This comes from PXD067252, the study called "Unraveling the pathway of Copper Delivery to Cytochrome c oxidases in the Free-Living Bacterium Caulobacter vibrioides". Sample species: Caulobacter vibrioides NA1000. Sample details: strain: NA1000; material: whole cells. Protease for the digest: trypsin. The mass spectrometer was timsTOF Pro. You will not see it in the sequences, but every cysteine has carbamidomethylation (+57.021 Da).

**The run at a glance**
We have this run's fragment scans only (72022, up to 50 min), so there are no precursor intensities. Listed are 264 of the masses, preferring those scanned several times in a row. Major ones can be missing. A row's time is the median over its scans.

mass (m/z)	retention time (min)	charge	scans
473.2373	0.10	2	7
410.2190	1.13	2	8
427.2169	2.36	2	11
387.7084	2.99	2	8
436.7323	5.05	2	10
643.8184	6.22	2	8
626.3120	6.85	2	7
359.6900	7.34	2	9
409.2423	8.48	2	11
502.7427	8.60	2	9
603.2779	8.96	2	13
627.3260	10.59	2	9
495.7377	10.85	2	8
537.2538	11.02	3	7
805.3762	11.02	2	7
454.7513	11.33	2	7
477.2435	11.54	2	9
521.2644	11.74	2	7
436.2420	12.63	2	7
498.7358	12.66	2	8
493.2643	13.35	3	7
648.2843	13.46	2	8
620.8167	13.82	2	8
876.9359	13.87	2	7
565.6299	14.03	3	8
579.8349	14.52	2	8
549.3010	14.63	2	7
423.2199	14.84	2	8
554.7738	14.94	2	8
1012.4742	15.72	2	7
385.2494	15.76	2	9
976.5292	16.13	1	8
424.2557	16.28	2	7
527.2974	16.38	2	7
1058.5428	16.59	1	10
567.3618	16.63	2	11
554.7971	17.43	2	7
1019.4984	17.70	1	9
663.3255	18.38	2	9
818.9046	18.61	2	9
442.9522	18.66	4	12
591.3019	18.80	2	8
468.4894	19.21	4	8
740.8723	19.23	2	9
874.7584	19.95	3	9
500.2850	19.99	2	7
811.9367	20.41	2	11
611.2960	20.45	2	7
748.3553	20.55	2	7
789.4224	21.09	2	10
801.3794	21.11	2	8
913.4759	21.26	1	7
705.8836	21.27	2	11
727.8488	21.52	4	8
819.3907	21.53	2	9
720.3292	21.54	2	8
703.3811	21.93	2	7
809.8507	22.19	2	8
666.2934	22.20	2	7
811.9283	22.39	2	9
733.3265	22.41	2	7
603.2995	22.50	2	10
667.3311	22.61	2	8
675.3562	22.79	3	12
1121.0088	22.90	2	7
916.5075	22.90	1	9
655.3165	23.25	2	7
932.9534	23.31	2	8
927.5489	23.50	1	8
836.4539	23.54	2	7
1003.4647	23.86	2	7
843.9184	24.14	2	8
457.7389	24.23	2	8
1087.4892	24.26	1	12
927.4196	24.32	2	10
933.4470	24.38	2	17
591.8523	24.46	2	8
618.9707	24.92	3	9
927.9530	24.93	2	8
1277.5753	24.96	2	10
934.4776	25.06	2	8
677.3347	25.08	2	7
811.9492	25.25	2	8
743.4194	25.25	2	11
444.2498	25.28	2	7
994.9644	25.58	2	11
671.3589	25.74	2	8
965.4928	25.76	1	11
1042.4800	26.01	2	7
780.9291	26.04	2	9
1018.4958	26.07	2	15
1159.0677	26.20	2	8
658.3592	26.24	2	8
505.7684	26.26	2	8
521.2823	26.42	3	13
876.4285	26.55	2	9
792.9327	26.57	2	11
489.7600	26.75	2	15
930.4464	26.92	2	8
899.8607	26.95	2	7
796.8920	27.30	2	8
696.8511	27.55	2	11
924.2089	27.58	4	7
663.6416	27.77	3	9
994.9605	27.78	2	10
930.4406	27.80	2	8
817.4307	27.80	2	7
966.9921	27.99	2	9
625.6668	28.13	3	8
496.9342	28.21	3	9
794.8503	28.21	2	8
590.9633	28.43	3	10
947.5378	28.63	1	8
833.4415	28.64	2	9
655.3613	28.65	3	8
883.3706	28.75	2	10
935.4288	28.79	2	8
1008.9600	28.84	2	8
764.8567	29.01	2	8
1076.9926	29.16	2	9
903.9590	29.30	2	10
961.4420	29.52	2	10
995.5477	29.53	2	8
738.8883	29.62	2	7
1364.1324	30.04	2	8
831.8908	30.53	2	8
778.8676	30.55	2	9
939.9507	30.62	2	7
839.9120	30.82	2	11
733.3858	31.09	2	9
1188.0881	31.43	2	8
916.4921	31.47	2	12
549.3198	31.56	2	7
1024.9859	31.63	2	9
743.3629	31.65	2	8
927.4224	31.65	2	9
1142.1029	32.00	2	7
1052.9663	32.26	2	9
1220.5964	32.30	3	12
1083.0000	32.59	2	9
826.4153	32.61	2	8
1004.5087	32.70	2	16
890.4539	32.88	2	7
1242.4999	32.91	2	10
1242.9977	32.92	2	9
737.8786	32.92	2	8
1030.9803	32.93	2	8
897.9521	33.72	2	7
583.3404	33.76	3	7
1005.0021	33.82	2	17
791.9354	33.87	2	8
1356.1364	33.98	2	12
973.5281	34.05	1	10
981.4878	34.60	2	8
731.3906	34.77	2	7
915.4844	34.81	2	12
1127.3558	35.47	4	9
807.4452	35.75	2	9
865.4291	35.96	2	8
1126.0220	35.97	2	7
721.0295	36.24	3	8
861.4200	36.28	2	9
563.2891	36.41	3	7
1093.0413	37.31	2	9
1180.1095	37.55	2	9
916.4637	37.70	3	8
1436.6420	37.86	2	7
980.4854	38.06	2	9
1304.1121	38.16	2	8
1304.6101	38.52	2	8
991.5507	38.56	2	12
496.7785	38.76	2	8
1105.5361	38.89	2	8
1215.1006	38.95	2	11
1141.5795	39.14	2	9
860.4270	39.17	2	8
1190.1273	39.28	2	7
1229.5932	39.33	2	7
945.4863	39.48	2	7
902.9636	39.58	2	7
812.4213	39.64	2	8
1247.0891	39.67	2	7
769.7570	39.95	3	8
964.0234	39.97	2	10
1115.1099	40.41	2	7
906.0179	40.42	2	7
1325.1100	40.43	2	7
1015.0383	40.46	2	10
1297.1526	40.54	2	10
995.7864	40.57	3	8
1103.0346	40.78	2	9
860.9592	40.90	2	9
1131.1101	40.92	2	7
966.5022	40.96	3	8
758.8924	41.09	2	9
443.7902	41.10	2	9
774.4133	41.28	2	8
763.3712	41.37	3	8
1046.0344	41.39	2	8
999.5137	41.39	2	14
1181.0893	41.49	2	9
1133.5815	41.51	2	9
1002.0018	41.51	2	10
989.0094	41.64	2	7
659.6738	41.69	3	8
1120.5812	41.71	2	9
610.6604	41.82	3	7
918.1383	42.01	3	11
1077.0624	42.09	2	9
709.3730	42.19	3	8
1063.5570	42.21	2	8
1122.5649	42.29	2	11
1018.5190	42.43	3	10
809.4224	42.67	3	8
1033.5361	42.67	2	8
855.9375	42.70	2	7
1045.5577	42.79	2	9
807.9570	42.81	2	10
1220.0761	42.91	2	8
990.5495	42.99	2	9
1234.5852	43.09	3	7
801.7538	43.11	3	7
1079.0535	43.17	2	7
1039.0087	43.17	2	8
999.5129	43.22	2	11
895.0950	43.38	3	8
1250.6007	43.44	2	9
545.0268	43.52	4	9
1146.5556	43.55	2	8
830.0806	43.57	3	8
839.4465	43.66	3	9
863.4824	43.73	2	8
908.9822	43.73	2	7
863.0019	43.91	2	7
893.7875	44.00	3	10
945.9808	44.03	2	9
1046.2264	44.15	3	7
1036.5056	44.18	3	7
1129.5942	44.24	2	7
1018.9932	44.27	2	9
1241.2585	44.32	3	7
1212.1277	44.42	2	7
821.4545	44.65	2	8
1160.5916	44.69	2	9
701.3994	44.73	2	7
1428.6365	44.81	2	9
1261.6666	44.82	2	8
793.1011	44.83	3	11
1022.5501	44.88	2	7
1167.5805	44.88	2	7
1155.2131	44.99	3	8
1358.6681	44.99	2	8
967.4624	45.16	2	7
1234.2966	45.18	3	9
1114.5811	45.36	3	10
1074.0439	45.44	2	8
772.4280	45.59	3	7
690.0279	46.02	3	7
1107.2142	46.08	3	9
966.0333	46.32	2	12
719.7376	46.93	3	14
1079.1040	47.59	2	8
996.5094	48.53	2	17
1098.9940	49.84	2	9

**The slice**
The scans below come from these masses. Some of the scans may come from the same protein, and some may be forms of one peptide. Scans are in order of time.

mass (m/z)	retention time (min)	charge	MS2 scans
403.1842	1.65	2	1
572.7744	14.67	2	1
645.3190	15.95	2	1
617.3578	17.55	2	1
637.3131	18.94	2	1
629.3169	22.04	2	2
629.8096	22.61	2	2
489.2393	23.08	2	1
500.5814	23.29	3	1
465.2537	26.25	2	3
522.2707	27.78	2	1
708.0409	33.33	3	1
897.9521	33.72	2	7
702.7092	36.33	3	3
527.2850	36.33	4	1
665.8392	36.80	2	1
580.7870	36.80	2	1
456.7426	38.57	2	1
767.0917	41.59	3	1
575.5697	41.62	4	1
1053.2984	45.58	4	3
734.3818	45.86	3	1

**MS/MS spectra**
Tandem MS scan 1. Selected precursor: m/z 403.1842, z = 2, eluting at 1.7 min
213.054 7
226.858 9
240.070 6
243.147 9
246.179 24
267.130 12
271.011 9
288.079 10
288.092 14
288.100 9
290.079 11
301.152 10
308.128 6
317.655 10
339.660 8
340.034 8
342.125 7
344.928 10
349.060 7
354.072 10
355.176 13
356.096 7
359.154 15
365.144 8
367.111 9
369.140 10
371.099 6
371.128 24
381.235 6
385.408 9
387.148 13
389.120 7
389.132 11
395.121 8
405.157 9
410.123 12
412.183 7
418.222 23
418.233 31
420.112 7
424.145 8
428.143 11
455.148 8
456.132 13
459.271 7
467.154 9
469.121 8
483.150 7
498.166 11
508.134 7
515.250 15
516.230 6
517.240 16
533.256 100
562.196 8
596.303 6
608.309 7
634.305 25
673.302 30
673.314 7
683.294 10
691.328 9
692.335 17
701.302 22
Sequence: NGTN(+0.98)GDVK
Confidence in the match: 0.90
Ion assignments: {"246.179": "y2", "267.130": "y5++", "317.655": "y6++", "387.148": "int(N(+0.98)GDV)", "389.132": "int(TN(+0.98)GD)", "418.233": "y4", "428.143": "b5-NH3", "515.250": "y5-H2O", "516.230": "y5-NH3", "533.256": "y5", "634.305": "y6", "673.314": "y7-H2O", "691.328": "y7"}

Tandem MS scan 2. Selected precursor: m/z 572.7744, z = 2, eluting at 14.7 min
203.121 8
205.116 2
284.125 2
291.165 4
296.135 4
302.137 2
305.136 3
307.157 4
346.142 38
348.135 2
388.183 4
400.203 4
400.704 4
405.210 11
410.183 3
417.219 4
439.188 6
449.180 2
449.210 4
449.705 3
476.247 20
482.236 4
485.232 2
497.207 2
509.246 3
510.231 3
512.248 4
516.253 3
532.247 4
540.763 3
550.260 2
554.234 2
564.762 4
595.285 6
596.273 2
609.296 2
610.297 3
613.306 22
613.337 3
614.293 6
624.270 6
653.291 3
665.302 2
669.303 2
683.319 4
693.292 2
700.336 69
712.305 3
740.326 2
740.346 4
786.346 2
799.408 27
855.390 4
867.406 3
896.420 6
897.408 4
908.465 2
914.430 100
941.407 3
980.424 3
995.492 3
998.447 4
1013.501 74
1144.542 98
Sequence: MVDVSHANSGK
Confidence in the match: 0.99
Ion assignments: {"203.121": "a2", "284.125": "int(DVS-H2O)", "291.165": "y3", "296.135": "int(SHA)", "302.137": "int(DVS)", "307.157": "y6++", "346.142": "b3", "388.183": "y4-NH3", "400.203": "y8++", "405.210": "y4", "449.210": "y9-NH3++", "476.247": "y5", "532.247": "b5", "595.285": "y6-H2O", "596.273": "y6-NH3", "613.306": "y6", "669.303": "b6", "683.319": "y7-NH3", "700.336": "y7", "740.346": "b7", "799.408": "y8", "896.420": "y9-H2O", "897.408": "y9-NH3", "914.430": "y9", "941.407": "b9", "980.424": "b10-H2O", "995.492": "y10-H2O", "998.447": "b10", "1013.501": "y10", "1144.542": "p"}

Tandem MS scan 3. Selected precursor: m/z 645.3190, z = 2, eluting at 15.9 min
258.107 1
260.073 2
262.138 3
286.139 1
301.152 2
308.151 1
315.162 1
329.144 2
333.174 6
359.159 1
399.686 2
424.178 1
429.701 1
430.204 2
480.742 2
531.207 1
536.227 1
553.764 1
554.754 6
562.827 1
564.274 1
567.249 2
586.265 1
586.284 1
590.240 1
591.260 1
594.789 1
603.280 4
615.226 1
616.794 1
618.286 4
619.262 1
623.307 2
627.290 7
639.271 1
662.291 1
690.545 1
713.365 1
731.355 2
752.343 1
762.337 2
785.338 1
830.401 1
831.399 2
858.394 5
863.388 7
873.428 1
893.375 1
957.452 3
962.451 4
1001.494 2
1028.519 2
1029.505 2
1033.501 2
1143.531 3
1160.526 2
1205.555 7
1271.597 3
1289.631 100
Sequence: TLDRDGAEVADK
Confidence in the match: 0.90
Ion assignments: {"262.138": "y2", "308.151": "y6-NH3++", "315.162": "y3-H2O", "333.174": "y3", "429.701": "b8++", "480.742": "y9++", "586.284": "y11-NH3++", "594.789": "y11++", "830.401": "a8", "858.394": "b8", "957.452": "b9", "1028.519": "b10", "1143.531": "b11", "1289.631": "p"}

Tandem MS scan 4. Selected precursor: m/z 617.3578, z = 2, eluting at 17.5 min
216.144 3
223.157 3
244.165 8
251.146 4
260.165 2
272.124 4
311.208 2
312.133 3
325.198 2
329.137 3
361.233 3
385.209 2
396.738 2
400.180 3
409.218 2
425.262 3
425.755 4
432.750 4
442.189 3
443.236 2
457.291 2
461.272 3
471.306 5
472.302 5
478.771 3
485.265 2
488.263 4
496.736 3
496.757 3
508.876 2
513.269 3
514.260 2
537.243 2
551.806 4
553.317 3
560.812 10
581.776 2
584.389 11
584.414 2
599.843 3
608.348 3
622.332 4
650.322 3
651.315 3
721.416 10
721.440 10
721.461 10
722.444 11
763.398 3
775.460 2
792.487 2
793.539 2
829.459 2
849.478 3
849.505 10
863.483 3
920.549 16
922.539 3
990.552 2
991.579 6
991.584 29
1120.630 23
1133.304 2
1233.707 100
Sequence: IEAAGAHLARPK
Confidence in the match: 0.99
Ion assignments: {"244.165": "y2", "272.124": "int(EAA)", "325.198": "int(ARP)", "361.233": "y6++", "385.209": "b4", "396.738": "y7++", "425.262": "y8++", "471.306": "y4", "513.269": "b6", "551.806": "y11-H2O++", "560.812": "y11++", "584.389": "y5", "608.348": "p-H2O++", "622.332": "a7", "650.322": "b7", "721.440": "y6", "763.398": "b8", "775.460": "y7-NH3", "792.487": "y7", "849.505": "y8", "920.549": "y9", "990.552": "b10", "991.579": "y10", "1120.630": "y11", "1233.707": "p"}

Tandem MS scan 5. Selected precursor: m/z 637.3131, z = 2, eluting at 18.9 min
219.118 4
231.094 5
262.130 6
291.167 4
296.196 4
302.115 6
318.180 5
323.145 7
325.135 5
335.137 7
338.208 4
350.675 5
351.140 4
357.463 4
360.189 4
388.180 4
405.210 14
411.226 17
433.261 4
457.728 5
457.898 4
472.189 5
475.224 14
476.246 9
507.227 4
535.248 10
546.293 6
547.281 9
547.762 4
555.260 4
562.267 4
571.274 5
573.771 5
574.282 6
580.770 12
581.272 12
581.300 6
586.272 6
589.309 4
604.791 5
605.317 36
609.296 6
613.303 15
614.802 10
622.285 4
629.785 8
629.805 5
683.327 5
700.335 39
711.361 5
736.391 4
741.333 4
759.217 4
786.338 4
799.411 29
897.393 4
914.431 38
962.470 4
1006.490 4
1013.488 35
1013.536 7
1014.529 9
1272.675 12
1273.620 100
Sequence: LM(+15.99)VDVSHANSGK
Confidence in the match: 0.50
Next best: IM(+15.99)VDVSHANSGK (confidence 0.50)
Mass alone cannot separate the I and L versions.
Ion assignments for the first candidate: {"291.167": "y3", "296.196": "b3-CH4SO", "323.145": "int(HAN)", "350.675": "y7++", "360.189": "b3", "388.180": "y4-NH3", "405.210": "y4", "411.226": "b4-CH4SO", "457.728": "y9++", "475.224": "b4", "476.246": "y5", "546.293": "a5", "555.260": "b11-H2O++", "574.282": "b5", "580.770": "y11++", "581.272": "y11++ 13C", "605.317": "p-CH4SO++", "613.303": "y6", "700.335": "y7", "799.411": "y8", "897.393": "y9-NH3", "914.431": "y9", "1006.490": "b10-CH4SO", "1013.488": "y10", "1273.620": "p"}

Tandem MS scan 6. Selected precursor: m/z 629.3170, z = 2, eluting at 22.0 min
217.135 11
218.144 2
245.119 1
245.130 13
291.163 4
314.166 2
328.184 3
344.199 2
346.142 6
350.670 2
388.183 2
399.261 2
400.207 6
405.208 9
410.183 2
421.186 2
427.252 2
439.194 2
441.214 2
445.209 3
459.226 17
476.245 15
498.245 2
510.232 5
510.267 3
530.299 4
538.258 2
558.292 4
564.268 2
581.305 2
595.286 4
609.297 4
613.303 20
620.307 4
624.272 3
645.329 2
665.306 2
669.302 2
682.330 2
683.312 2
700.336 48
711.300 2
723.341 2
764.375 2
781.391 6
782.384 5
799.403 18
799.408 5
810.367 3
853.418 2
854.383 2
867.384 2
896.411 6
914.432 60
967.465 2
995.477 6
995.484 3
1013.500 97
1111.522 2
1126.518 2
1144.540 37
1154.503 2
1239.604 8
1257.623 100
Sequence: LMVDVSHANSGK
Confidence in the match: 0.50
Next best: IMVDVSHANSGK (confidence 0.50)
Mass alone cannot separate the I and L versions.
Ion assignments for the first candidate: {"217.135": "a2", "245.130": "b2", "291.163": "y3", "344.199": "b3", "346.142": "int(MVD)", "350.670": "y7++", "388.183": "y4-NH3", "400.207": "y8++", "405.208": "y4", "439.194": "int(DVSH)", "441.214": "b4-H2O", "445.209": "int(MVDV)", "459.226": "b4", "476.245": "y5", "498.245": "y10-H2O++", "530.299": "a5", "558.292": "b5", "595.286": "y6-H2O", "613.303": "y6", "620.307": "p-H2O++", "645.329": "b6", "682.330": "y7-H2O", "683.312": "y7-NH3", "700.336": "y7", "764.375": "b7-H2O", "781.391": "y8-H2O", "782.384": "b7", "799.403": "y8", "853.418": "b8", "896.411": "y9-H2O", "914.432": "y9", "967.465": "b9", "995.484": "y10-H2O", "1013.500": "y10", "1111.522": "b11", "1126.518": "y11-H2O", "1144.540": "y11", "1257.623": "p"}

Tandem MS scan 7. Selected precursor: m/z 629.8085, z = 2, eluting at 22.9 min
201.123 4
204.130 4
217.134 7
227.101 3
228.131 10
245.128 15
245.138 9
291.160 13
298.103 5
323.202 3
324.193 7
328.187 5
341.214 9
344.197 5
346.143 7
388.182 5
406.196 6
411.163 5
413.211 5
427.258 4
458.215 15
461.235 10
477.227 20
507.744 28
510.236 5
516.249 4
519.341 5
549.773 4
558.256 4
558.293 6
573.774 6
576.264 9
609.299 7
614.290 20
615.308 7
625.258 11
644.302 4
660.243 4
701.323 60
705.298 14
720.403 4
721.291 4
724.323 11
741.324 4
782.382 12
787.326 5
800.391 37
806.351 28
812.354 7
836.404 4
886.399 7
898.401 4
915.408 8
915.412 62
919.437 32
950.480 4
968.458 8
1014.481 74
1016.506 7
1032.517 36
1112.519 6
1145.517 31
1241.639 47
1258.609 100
Sequence: LMVDVSHAN(+0.98)SGK
Confidence in the match: 0.50
Next best: IMVDVSHAN(+0.98)SGK (confidence 0.50)
Mass alone cannot separate the I and L versions.
Ion assignments for the first candidate: {"204.130": "y2", "217.134": "a2", "245.128": "b2", "344.197": "b3", "346.143": "int(MVD)", "388.182": "y4-H2O", "406.196": "y4", "411.163": "int(SHAN(+0.98))", "458.215": "y9++", "477.227": "y5", "507.744": "y10++", "558.293": "b5", "614.290": "y6", "701.323": "y7", "782.382": "b7", "800.391": "y8", "898.401": "y9-NH3", "915.412": "y9", "968.458": "b9", "1014.481": "y10", "1112.519": "b11", "1145.517": "y11", "1258.609": "p"}

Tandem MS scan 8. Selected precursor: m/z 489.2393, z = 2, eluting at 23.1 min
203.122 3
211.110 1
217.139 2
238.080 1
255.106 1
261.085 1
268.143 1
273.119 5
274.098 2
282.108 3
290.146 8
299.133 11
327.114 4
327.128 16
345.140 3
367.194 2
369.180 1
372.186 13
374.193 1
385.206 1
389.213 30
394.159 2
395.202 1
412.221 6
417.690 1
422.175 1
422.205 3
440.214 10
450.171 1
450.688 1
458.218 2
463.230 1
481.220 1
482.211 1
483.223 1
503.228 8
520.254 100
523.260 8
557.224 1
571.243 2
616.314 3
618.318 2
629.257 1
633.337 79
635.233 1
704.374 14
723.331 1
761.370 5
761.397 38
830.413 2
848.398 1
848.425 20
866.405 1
Sequence: ESGALMVDR
Confidence in the match: 0.99
Ion assignments: {"273.119": "y2-NH3", "290.146": "y2", "327.128": "b4-H2O", "345.140": "b4", "372.186": "y3-NH3", "389.213": "y3", "440.214": "b5-H2O", "458.218": "b5", "503.228": "y4-NH3", "520.254": "y4", "616.314": "y5-NH3", "633.337": "y5", "704.374": "y6", "761.397": "y7", "830.413": "y8-H2O", "848.425": "y8"}

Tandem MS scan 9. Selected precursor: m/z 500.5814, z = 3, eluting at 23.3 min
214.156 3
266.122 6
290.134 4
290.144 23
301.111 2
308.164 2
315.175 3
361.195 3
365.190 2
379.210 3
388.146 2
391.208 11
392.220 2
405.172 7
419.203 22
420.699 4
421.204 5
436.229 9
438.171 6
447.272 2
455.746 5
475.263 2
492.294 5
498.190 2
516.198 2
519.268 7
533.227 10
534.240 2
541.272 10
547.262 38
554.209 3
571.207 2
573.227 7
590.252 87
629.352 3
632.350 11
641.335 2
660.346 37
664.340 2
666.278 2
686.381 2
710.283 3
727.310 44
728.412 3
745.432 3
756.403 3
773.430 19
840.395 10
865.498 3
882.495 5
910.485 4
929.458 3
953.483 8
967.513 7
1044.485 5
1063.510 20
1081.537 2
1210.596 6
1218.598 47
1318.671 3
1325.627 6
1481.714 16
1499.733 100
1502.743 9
Sequence: (-17.03)-QAVHQILHGQDDR
Confidence in the match: 0.99
Ion assignments: {"266.122": "int(HQ)", "290.144": "y2", "301.111": "int(GQD)", "365.190": "int(VHQ)", "379.210": "int(HQI)", "388.146": "y3-NH3", "391.208": "a4", "405.172": "y3", "419.203": "b4", "420.699": "y7++", "436.229": "int(AVHQ)", "438.171": "int(HGQD)", "455.746": "b8++", "492.294": "int(HQIL)", "516.198": "y4-NH3", "519.268": "a5", "533.227": "y4", "541.272": "y9++", "547.262": "b5", "573.227": "y5-NH3", "590.252": "y5", "632.350": "a6", "660.346": "b6", "710.283": "y6-NH3", "727.310": "y6", "745.432": "a7", "756.403": "b7-NH3", "773.430": "b7", "840.395": "y7", "882.495": "a8", "910.485": "b8", "953.483": "y8", "967.513": "b9", "1081.537": "y9", "1210.596": "b11", "1218.598": "y10", "1325.627": "b12", "1499.733": "p"}

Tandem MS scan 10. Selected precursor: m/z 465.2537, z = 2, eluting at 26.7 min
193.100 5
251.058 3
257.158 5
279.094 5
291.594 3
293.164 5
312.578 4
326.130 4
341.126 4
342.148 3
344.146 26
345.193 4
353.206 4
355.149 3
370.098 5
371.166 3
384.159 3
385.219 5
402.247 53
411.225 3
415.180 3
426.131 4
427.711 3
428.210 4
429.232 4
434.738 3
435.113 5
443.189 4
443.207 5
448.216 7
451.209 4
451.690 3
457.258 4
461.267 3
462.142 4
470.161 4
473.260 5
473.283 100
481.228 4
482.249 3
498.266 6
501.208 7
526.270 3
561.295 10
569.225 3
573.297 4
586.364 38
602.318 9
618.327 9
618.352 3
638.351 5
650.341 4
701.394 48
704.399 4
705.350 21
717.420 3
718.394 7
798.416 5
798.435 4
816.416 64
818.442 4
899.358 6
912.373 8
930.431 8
Sequence: LDDLAGAVR
Confidence in the match: 0.99
Ion assignments: {"257.158": "y2-NH3", "344.146": "b3", "385.219": "y4-NH3", "402.247": "y4", "415.180": "int(DDLA)", "473.283": "y5", "586.364": "y6", "701.394": "y7", "798.416": "y8-H2O", "816.416": "y8"}

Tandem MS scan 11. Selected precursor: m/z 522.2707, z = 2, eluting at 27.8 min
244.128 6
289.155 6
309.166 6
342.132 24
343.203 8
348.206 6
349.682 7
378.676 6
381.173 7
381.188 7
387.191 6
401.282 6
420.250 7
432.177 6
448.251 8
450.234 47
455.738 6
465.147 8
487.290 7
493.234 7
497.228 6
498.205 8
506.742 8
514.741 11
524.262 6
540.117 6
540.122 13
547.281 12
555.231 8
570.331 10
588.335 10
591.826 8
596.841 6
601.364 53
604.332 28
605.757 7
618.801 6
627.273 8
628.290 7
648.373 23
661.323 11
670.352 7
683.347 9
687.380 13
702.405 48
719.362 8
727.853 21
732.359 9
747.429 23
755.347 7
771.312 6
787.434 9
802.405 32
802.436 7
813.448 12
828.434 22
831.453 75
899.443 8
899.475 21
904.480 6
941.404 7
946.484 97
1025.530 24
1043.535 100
Sequence: PDETAEIIR
Confidence in the match: 0.99
Ion assignments: {"342.132": "b3", "343.203": "y6-NH3++", "401.282": "y3", "601.364": "y5", "702.405": "y6", "813.448": "y7-H2O", "831.453": "y7", "946.484": "y8", "1043.535": "p"}

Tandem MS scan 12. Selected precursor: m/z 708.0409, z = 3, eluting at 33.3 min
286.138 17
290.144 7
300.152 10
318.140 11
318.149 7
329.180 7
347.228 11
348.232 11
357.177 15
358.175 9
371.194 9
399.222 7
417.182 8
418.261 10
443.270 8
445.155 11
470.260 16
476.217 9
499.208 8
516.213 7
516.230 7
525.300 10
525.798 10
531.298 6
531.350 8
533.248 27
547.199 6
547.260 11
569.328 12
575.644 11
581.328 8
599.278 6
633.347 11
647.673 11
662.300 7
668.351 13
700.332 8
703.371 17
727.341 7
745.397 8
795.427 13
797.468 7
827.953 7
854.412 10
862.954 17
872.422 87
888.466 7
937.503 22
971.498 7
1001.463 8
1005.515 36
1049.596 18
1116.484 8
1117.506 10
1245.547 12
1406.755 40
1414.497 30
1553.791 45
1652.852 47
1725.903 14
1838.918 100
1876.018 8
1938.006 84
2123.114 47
Sequence: IAVDAVM(+15.99)AASQPHHFLAVTK
Confidence in the match: 0.99
Ion assignments: {"286.138": "int(AVD)", "318.149": "int(AVM(+15.99))", "347.228": "y3", "357.177": "int(AVDA)", "358.175": "int(AASQ)", "399.222": "b4", "418.261": "y4", "470.260": "b5", "525.300": "y9++", "525.798": "y9++ 13C", "531.350": "y5", "569.328": "b6", "668.351": "y12++", "703.371": "int(PHHFLA)", "797.468": "y7-H2O", "1049.596": "y9", "1406.755": "y13", "1553.791": "y14", "1652.852": "y15", "1838.918": "y17", "1938.006": "y18"}

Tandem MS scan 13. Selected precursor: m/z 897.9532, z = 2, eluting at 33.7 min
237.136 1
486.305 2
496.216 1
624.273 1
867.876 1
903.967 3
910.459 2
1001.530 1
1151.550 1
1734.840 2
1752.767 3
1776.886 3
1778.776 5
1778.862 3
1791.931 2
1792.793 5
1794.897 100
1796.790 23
Sequence: unknown

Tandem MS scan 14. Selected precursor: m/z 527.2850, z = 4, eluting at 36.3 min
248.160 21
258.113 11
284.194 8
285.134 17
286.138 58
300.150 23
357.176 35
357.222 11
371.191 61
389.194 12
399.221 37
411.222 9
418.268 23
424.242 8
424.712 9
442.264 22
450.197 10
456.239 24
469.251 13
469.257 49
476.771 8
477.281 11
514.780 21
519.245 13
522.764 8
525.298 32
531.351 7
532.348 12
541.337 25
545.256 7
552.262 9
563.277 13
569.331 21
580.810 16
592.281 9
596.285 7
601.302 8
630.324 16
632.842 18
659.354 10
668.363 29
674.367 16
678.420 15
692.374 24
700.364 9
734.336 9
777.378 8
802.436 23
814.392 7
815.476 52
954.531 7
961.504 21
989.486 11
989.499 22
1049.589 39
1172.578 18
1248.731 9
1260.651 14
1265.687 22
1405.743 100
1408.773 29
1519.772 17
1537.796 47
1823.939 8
Relative to scan 12, this peptide measures about 15.99 Da lighter. The peaks in common include scan 12's b4, b6, y4, y5, y9, y9++ and y12++. Shifted by that mass: that scan's y14 to 1537.796.
Sequence: IAVDAVMAASQPHHFLAVTK
Confidence in the match: 0.99
Ion assignments: {"248.160": "y2", "284.194": "b3", "286.138": "int(AVD)", "357.176": "int(AVDA)", "399.221": "b4", "418.268": "y4", "469.257": "int(HFLA)", "476.771": "y8++", "519.245": "int(PHHF)", "525.298": "y9++", "531.351": "y5", "541.337": "a6", "569.331": "b6", "580.810": "y10-NH3++", "632.842": "y11++", "659.354": "y12-H2O++", "668.363": "y12++", "678.420": "y6", "700.364": "b7", "815.476": "y7", "961.504": "y18++", "1049.589": "y9", "1519.772": "y14-H2O", "1537.796": "y14"}

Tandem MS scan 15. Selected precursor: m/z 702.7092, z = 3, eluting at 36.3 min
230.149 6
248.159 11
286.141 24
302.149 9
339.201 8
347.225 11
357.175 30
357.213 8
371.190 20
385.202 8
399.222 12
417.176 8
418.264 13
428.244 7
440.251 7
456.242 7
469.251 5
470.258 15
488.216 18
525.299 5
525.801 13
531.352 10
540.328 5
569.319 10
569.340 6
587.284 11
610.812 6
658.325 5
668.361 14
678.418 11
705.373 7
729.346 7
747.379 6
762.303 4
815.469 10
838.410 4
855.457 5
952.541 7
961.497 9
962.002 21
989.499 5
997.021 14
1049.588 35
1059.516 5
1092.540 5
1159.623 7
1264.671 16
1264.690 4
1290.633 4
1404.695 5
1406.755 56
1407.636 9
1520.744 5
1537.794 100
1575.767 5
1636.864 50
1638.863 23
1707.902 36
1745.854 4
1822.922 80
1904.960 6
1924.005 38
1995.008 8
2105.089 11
Same neutral mass as scan 14, in a different charge state and at about the same time. Shared peaks include scan 14's y5, y6, y7, y9, y9++, y12++, y14 and y18++.
Sequence: IAVDAVMAASQPHHFLAVTK
Confidence in the match: 0.99
Ion assignments: {"230.149": "y2-H2O", "248.159": "y2", "286.141": "int(AVD)", "347.225": "y3", "357.175": "int(AVDA)", "399.222": "b4", "417.176": "int(DAVM)", "418.264": "y4", "469.251": "int(HFLA)", "470.258": "b5", "525.299": "y9++", "531.352": "y5", "569.319": "b6", "668.361": "y12++", "678.418": "y6", "815.469": "y7", "952.541": "y8", "961.497": "y18++", "962.002": "y18++ 13C", "997.021": "y19++", "1049.588": "y9", "1159.623": "y10-H2O", "1264.671": "y11", "1406.755": "y13", "1520.744": "y14-NH3", "1537.794": "y14", "1575.767": "b15", "1636.864": "y15", "1707.902": "y16", "1822.922": "y17", "1904.960": "y18-NH3"}

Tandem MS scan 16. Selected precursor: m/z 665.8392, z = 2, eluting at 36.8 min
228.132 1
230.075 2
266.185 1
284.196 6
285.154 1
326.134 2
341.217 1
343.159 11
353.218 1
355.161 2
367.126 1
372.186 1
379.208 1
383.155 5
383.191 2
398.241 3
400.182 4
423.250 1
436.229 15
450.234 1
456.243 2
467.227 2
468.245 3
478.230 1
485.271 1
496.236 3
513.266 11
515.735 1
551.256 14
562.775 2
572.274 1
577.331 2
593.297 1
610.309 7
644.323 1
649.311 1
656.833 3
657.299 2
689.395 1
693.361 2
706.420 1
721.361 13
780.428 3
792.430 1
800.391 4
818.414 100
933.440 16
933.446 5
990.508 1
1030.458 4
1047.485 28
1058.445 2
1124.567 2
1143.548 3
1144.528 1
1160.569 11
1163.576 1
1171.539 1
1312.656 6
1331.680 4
Sequence: GLINDPGLDGGFR
Confidence in the match: 0.99
Ion assignments: {"228.132": "int(IN)", "230.075": "int(ND)", "266.185": "b3-H2O", "284.196": "b3", "341.217": "int(LIN)", "343.159": "int(IND)", "379.208": "y3", "383.191": "int(DPGL)", "398.241": "b4", "436.229": "y4", "456.243": "int(LIND)", "467.227": "y9++", "485.271": "a5", "496.236": "b5-NH3", "513.266": "b5", "515.735": "y10-NH3++", "551.256": "y5", "572.274": "y11-NH3++", "593.297": "b6-NH3", "656.833": "p-H2O++", "721.361": "y7", "780.428": "b8", "818.414": "y8", "933.440": "y9", "1030.458": "y10-NH3", "1047.485": "y10", "1143.548": "y11-NH3", "1160.569": "y11"}

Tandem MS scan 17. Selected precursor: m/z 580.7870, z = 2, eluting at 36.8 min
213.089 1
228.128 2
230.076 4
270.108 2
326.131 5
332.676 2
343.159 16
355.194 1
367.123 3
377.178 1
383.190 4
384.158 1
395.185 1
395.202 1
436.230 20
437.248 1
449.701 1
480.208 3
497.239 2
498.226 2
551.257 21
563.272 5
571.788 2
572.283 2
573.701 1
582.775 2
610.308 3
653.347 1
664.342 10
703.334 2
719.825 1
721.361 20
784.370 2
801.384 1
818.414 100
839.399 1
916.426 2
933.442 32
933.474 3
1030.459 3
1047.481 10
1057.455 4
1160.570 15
Against scan 16, the neutral mass is about 170.10 Da lighter. Recurring here: that scan's y4, y5, y7, y8, y9 and y10. Moved by the same mass: scan 16's b5 to 343.159 (b3 here).
Sequence: INDPGLDGGFR
Confidence in the match: 0.99
Ion assignments: {"213.089": "int(DP)", "230.076": "int(ND)", "270.108": "int(DPG)", "326.131": "b3-NH3", "332.676": "y6++", "343.159": "b3", "383.190": "int(DPGL)", "436.230": "y4", "480.208": "b5-NH3", "497.239": "b5", "551.257": "y5", "571.788": "p-H2O++", "572.283": "p-NH3++", "610.308": "b6", "664.342": "y6", "721.361": "y7", "801.384": "y8-NH3", "818.414": "y8", "839.399": "b9", "916.426": "y9-NH3", "933.442": "y9", "1030.459": "y10-NH3", "1047.481": "y10", "1160.570": "p"}

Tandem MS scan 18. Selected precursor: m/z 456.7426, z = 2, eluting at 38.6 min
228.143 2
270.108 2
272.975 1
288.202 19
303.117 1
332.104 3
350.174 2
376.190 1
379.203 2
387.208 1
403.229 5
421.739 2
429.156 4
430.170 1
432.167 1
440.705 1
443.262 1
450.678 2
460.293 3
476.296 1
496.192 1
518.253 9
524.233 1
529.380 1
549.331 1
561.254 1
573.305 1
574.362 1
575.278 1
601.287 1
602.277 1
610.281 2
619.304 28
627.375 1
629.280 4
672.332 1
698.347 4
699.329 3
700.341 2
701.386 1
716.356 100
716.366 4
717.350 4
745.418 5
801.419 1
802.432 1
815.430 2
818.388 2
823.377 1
Sequence: PVPTDDLR
Confidence in the match: 0.99
Ion assignments: {"288.202": "y2", "403.229": "y3", "518.253": "y4", "601.287": "y5-H2O", "602.277": "y5-NH3", "619.304": "y5", "698.347": "y6-H2O", "699.329": "y6-NH3", "716.356": "y6", "815.430": "y7"}

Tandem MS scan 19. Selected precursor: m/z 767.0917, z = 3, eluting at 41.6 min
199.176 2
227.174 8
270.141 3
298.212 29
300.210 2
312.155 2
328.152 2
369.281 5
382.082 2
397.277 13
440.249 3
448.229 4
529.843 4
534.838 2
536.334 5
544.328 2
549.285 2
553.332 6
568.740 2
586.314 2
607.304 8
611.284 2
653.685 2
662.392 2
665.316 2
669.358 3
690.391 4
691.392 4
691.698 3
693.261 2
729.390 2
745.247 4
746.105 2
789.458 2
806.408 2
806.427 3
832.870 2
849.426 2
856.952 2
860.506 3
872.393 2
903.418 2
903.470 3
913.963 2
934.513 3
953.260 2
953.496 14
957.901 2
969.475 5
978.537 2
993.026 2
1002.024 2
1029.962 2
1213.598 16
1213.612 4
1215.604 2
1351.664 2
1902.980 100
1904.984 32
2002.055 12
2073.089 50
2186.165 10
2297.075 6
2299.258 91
Sequence: ILAVPVDKLHPFYTGVTSWR
Confidence in the match: 0.99
Ion assignments: {"227.174": "b2", "298.212": "b3", "312.155": "int(PVD)", "397.277": "b4", "440.249": "int(PVDK)", "448.229": "y3", "534.838": "b10-H2O++", "549.285": "y4", "553.332": "int(PVDKL)", "607.304": "y10++", "690.391": "int(PVDKLH)", "691.698": "y18+++", "729.390": "y19+++", "806.408": "y7", "903.470": "y15++", "969.475": "y8", "993.026": "y17-NH3++", "1213.598": "y10", "1902.980": "y16", "2002.055": "y17", "2073.089": "y18", "2186.165": "y19", "2299.258": "p"}

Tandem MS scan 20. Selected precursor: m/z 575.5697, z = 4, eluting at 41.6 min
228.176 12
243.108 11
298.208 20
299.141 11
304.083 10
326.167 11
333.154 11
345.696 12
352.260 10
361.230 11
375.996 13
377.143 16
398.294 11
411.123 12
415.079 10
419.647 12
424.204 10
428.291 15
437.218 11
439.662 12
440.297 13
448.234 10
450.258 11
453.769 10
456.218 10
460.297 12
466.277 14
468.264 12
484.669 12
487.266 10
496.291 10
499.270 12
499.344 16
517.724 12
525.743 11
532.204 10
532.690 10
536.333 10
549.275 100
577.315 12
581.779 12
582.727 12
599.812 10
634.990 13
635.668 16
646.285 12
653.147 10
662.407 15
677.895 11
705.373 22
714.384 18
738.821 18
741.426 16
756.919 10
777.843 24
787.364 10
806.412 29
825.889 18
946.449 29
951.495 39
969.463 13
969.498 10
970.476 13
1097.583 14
Same neutral mass as scan 19, at another charge and at about the same time. Recurring here: scan 19's b3, y3, y4, y7 and y8.
Sequence: ILAVPVDKLHPFYTGVTSWR
Confidence in the match: 0.90
Ion assignments: {"298.208": "b3", "448.234": "y3", "549.275": "y4", "634.990": "y16+++", "705.373": "y6", "806.412": "y7", "969.463": "y8"}

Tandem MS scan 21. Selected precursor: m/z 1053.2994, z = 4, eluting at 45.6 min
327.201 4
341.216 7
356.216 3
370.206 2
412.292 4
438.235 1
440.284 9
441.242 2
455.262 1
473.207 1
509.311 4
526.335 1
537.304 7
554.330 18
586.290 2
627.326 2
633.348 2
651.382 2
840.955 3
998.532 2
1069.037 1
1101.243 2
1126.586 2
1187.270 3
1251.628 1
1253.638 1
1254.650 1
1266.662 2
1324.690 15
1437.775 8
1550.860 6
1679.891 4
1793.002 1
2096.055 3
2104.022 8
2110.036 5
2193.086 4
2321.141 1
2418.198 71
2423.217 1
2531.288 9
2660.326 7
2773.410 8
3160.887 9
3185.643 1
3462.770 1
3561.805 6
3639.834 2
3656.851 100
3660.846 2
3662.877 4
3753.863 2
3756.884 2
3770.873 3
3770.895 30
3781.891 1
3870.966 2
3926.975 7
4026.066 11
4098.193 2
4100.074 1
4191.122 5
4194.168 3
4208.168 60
Sequence: IAVGVNPPYDLNAIIEIPQGGEPVKYEIDKESGALMVDR
Confidence in the match: 0.90
Ion assignments: {"327.201": "int(AVGV)", "341.216": "b4", "356.216": "int(IIE)", "370.206": "int(VGVN)", "412.292": "a5", "440.284": "b5", "526.335": "a6", "537.304": "b6-NH3", "554.330": "b6", "586.290": "int(PPYDL)", "651.382": "b7", "1187.270": "y32+++", "1324.690": "b13", "1437.775": "b14", "1550.860": "b15", "1679.891": "b16", "1793.002": "b17", "2193.086": "y20", "2321.141": "y21", "2418.198": "y22", "2531.288": "y23", "2660.326": "y24", "2773.410": "y25", "3462.770": "y31", "3639.834": "y33-NH3", "3656.851": "y33", "3753.863": "y34-NH3", "3770.895": "y34", "3926.975": "y36", "4026.066": "y37"}

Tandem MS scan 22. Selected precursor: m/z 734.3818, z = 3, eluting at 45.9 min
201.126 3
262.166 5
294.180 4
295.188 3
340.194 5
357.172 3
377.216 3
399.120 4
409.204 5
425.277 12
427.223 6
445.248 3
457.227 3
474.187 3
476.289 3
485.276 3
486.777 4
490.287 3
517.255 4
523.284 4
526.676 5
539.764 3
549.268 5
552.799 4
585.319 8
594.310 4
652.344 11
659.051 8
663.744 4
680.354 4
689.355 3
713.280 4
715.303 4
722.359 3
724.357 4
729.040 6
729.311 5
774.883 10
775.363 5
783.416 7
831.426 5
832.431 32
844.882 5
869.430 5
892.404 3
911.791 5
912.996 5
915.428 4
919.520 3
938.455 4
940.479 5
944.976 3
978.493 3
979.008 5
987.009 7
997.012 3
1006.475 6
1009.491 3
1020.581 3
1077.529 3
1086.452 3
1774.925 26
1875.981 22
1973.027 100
Sequence: DLPTILTEQIAHFFQHYK
Confidence in the match: 0.99
Ion assignments: {"201.126": "a2", "409.204": "b4-H2O", "425.277": "int(LPTI)", "427.223": "b4", "722.359": "y5", "724.357": "y11++", "774.883": "y12++", "831.426": "y13++", "869.430": "y6", "978.493": "y16-NH3++", "987.009": "y16++", "1006.475": "y7", "1077.529": "y8", "1774.925": "y14", "1875.981": "y15", "1973.027": "y16"}

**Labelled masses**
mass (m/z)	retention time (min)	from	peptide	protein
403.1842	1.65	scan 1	NGTN(+0.98)GDVK	Phospho-2-dehydro-3-deoxyheptonate aldolase (A0A0H3C6M7)
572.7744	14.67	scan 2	MVDVSHANSGK	Phospho-2-dehydro-3-deoxyheptonate aldolase (A0A0H3C6M7)
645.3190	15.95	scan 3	TLDRDGAEVADK	murJ
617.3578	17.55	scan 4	IEAAGAHLARPK	pbpZ
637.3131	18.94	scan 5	LM(+15.99)VDVSHANSGK (I or L uncertain)	Phospho-2-dehydro-3-deoxyheptonate aldolase (A0A0H3C6M7)
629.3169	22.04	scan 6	LMVDVSHANSGK (I or L uncertain)	Phospho-2-dehydro-3-deoxyheptonate aldolase (A0A0H3C6M7)
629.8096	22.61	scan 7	LMVDVSHAN(+0.98)SGK (I or L uncertain)	Phospho-2-dehydro-3-deoxyheptonate aldolase (A0A0H3C6M7)
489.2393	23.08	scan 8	ESGALMVDR	ppa
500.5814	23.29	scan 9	(-17.03)-QAVHQILHGQDDR	Phospho-2-dehydro-3-deoxyheptonate aldolase (A0A0H3C6M7)
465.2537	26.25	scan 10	LDDLAGAVR	Phospho-2-dehydro-3-deoxyheptonate aldolase (A0A0H3C6M7)
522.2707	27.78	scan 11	PDETAEIIR	ppa
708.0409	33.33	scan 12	IAVDAVM(+15.99)AASQPHHFLAVTK	Phospho-2-dehydro-3-deoxyheptonate aldolase (A0A0H3C6M7)
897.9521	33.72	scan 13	unlabelled	-
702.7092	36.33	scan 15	IAVDAVMAASQPHHFLAVTK	Phospho-2-dehydro-3-deoxyheptonate aldolase (A0A0H3C6M7)
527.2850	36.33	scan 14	IAVDAVMAASQPHHFLAVTK	Phospho-2-dehydro-3-deoxyheptonate aldolase (A0A0H3C6M7)
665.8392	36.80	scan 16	GLINDPGLDGGFR	Phospho-2-dehydro-3-deoxyheptonate aldolase (A0A0H3C6M7)
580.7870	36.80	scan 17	INDPGLDGGFR	Phospho-2-dehydro-3-deoxyheptonate aldolase (A0A0H3C6M7)
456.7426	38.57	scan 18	PVPTDDLR	Phospho-2-dehydro-3-deoxyheptonate aldolase (A0A0H3C6M7)
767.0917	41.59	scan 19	ILAVPVDKLHPFYTGVTSWR	ppa
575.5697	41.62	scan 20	ILAVPVDKLHPFYTGVTSWR	ppa
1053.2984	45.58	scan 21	IAVGVNPPYDLNAIIEIPQGGEPVKYEIDKESGALMVDR	ppa
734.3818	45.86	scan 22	DLPTILTEQIAHFFQHYK	ppa

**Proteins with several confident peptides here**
- Scans 1, 2, 5, 6, 7, 9, 10, 12, 14, 15, 16, 17 and 18: 9 peptides of Phospho-2-dehydro-3-deoxyheptonate aldolase (CCNA_01463, A0A0H3C6M7). These scans cover residues 13-20, 52-64, 117-129, 198-225, 273-284 and 349-357 of its 369 residues.
- Scans 8, 11, 19, 20, 21 and 22: 5 peptides of Inorganic pyrophosphatase (ppa, Q9AC20). These scans cover residues 6-44, 106-143 and 159-167 of its 177 residues.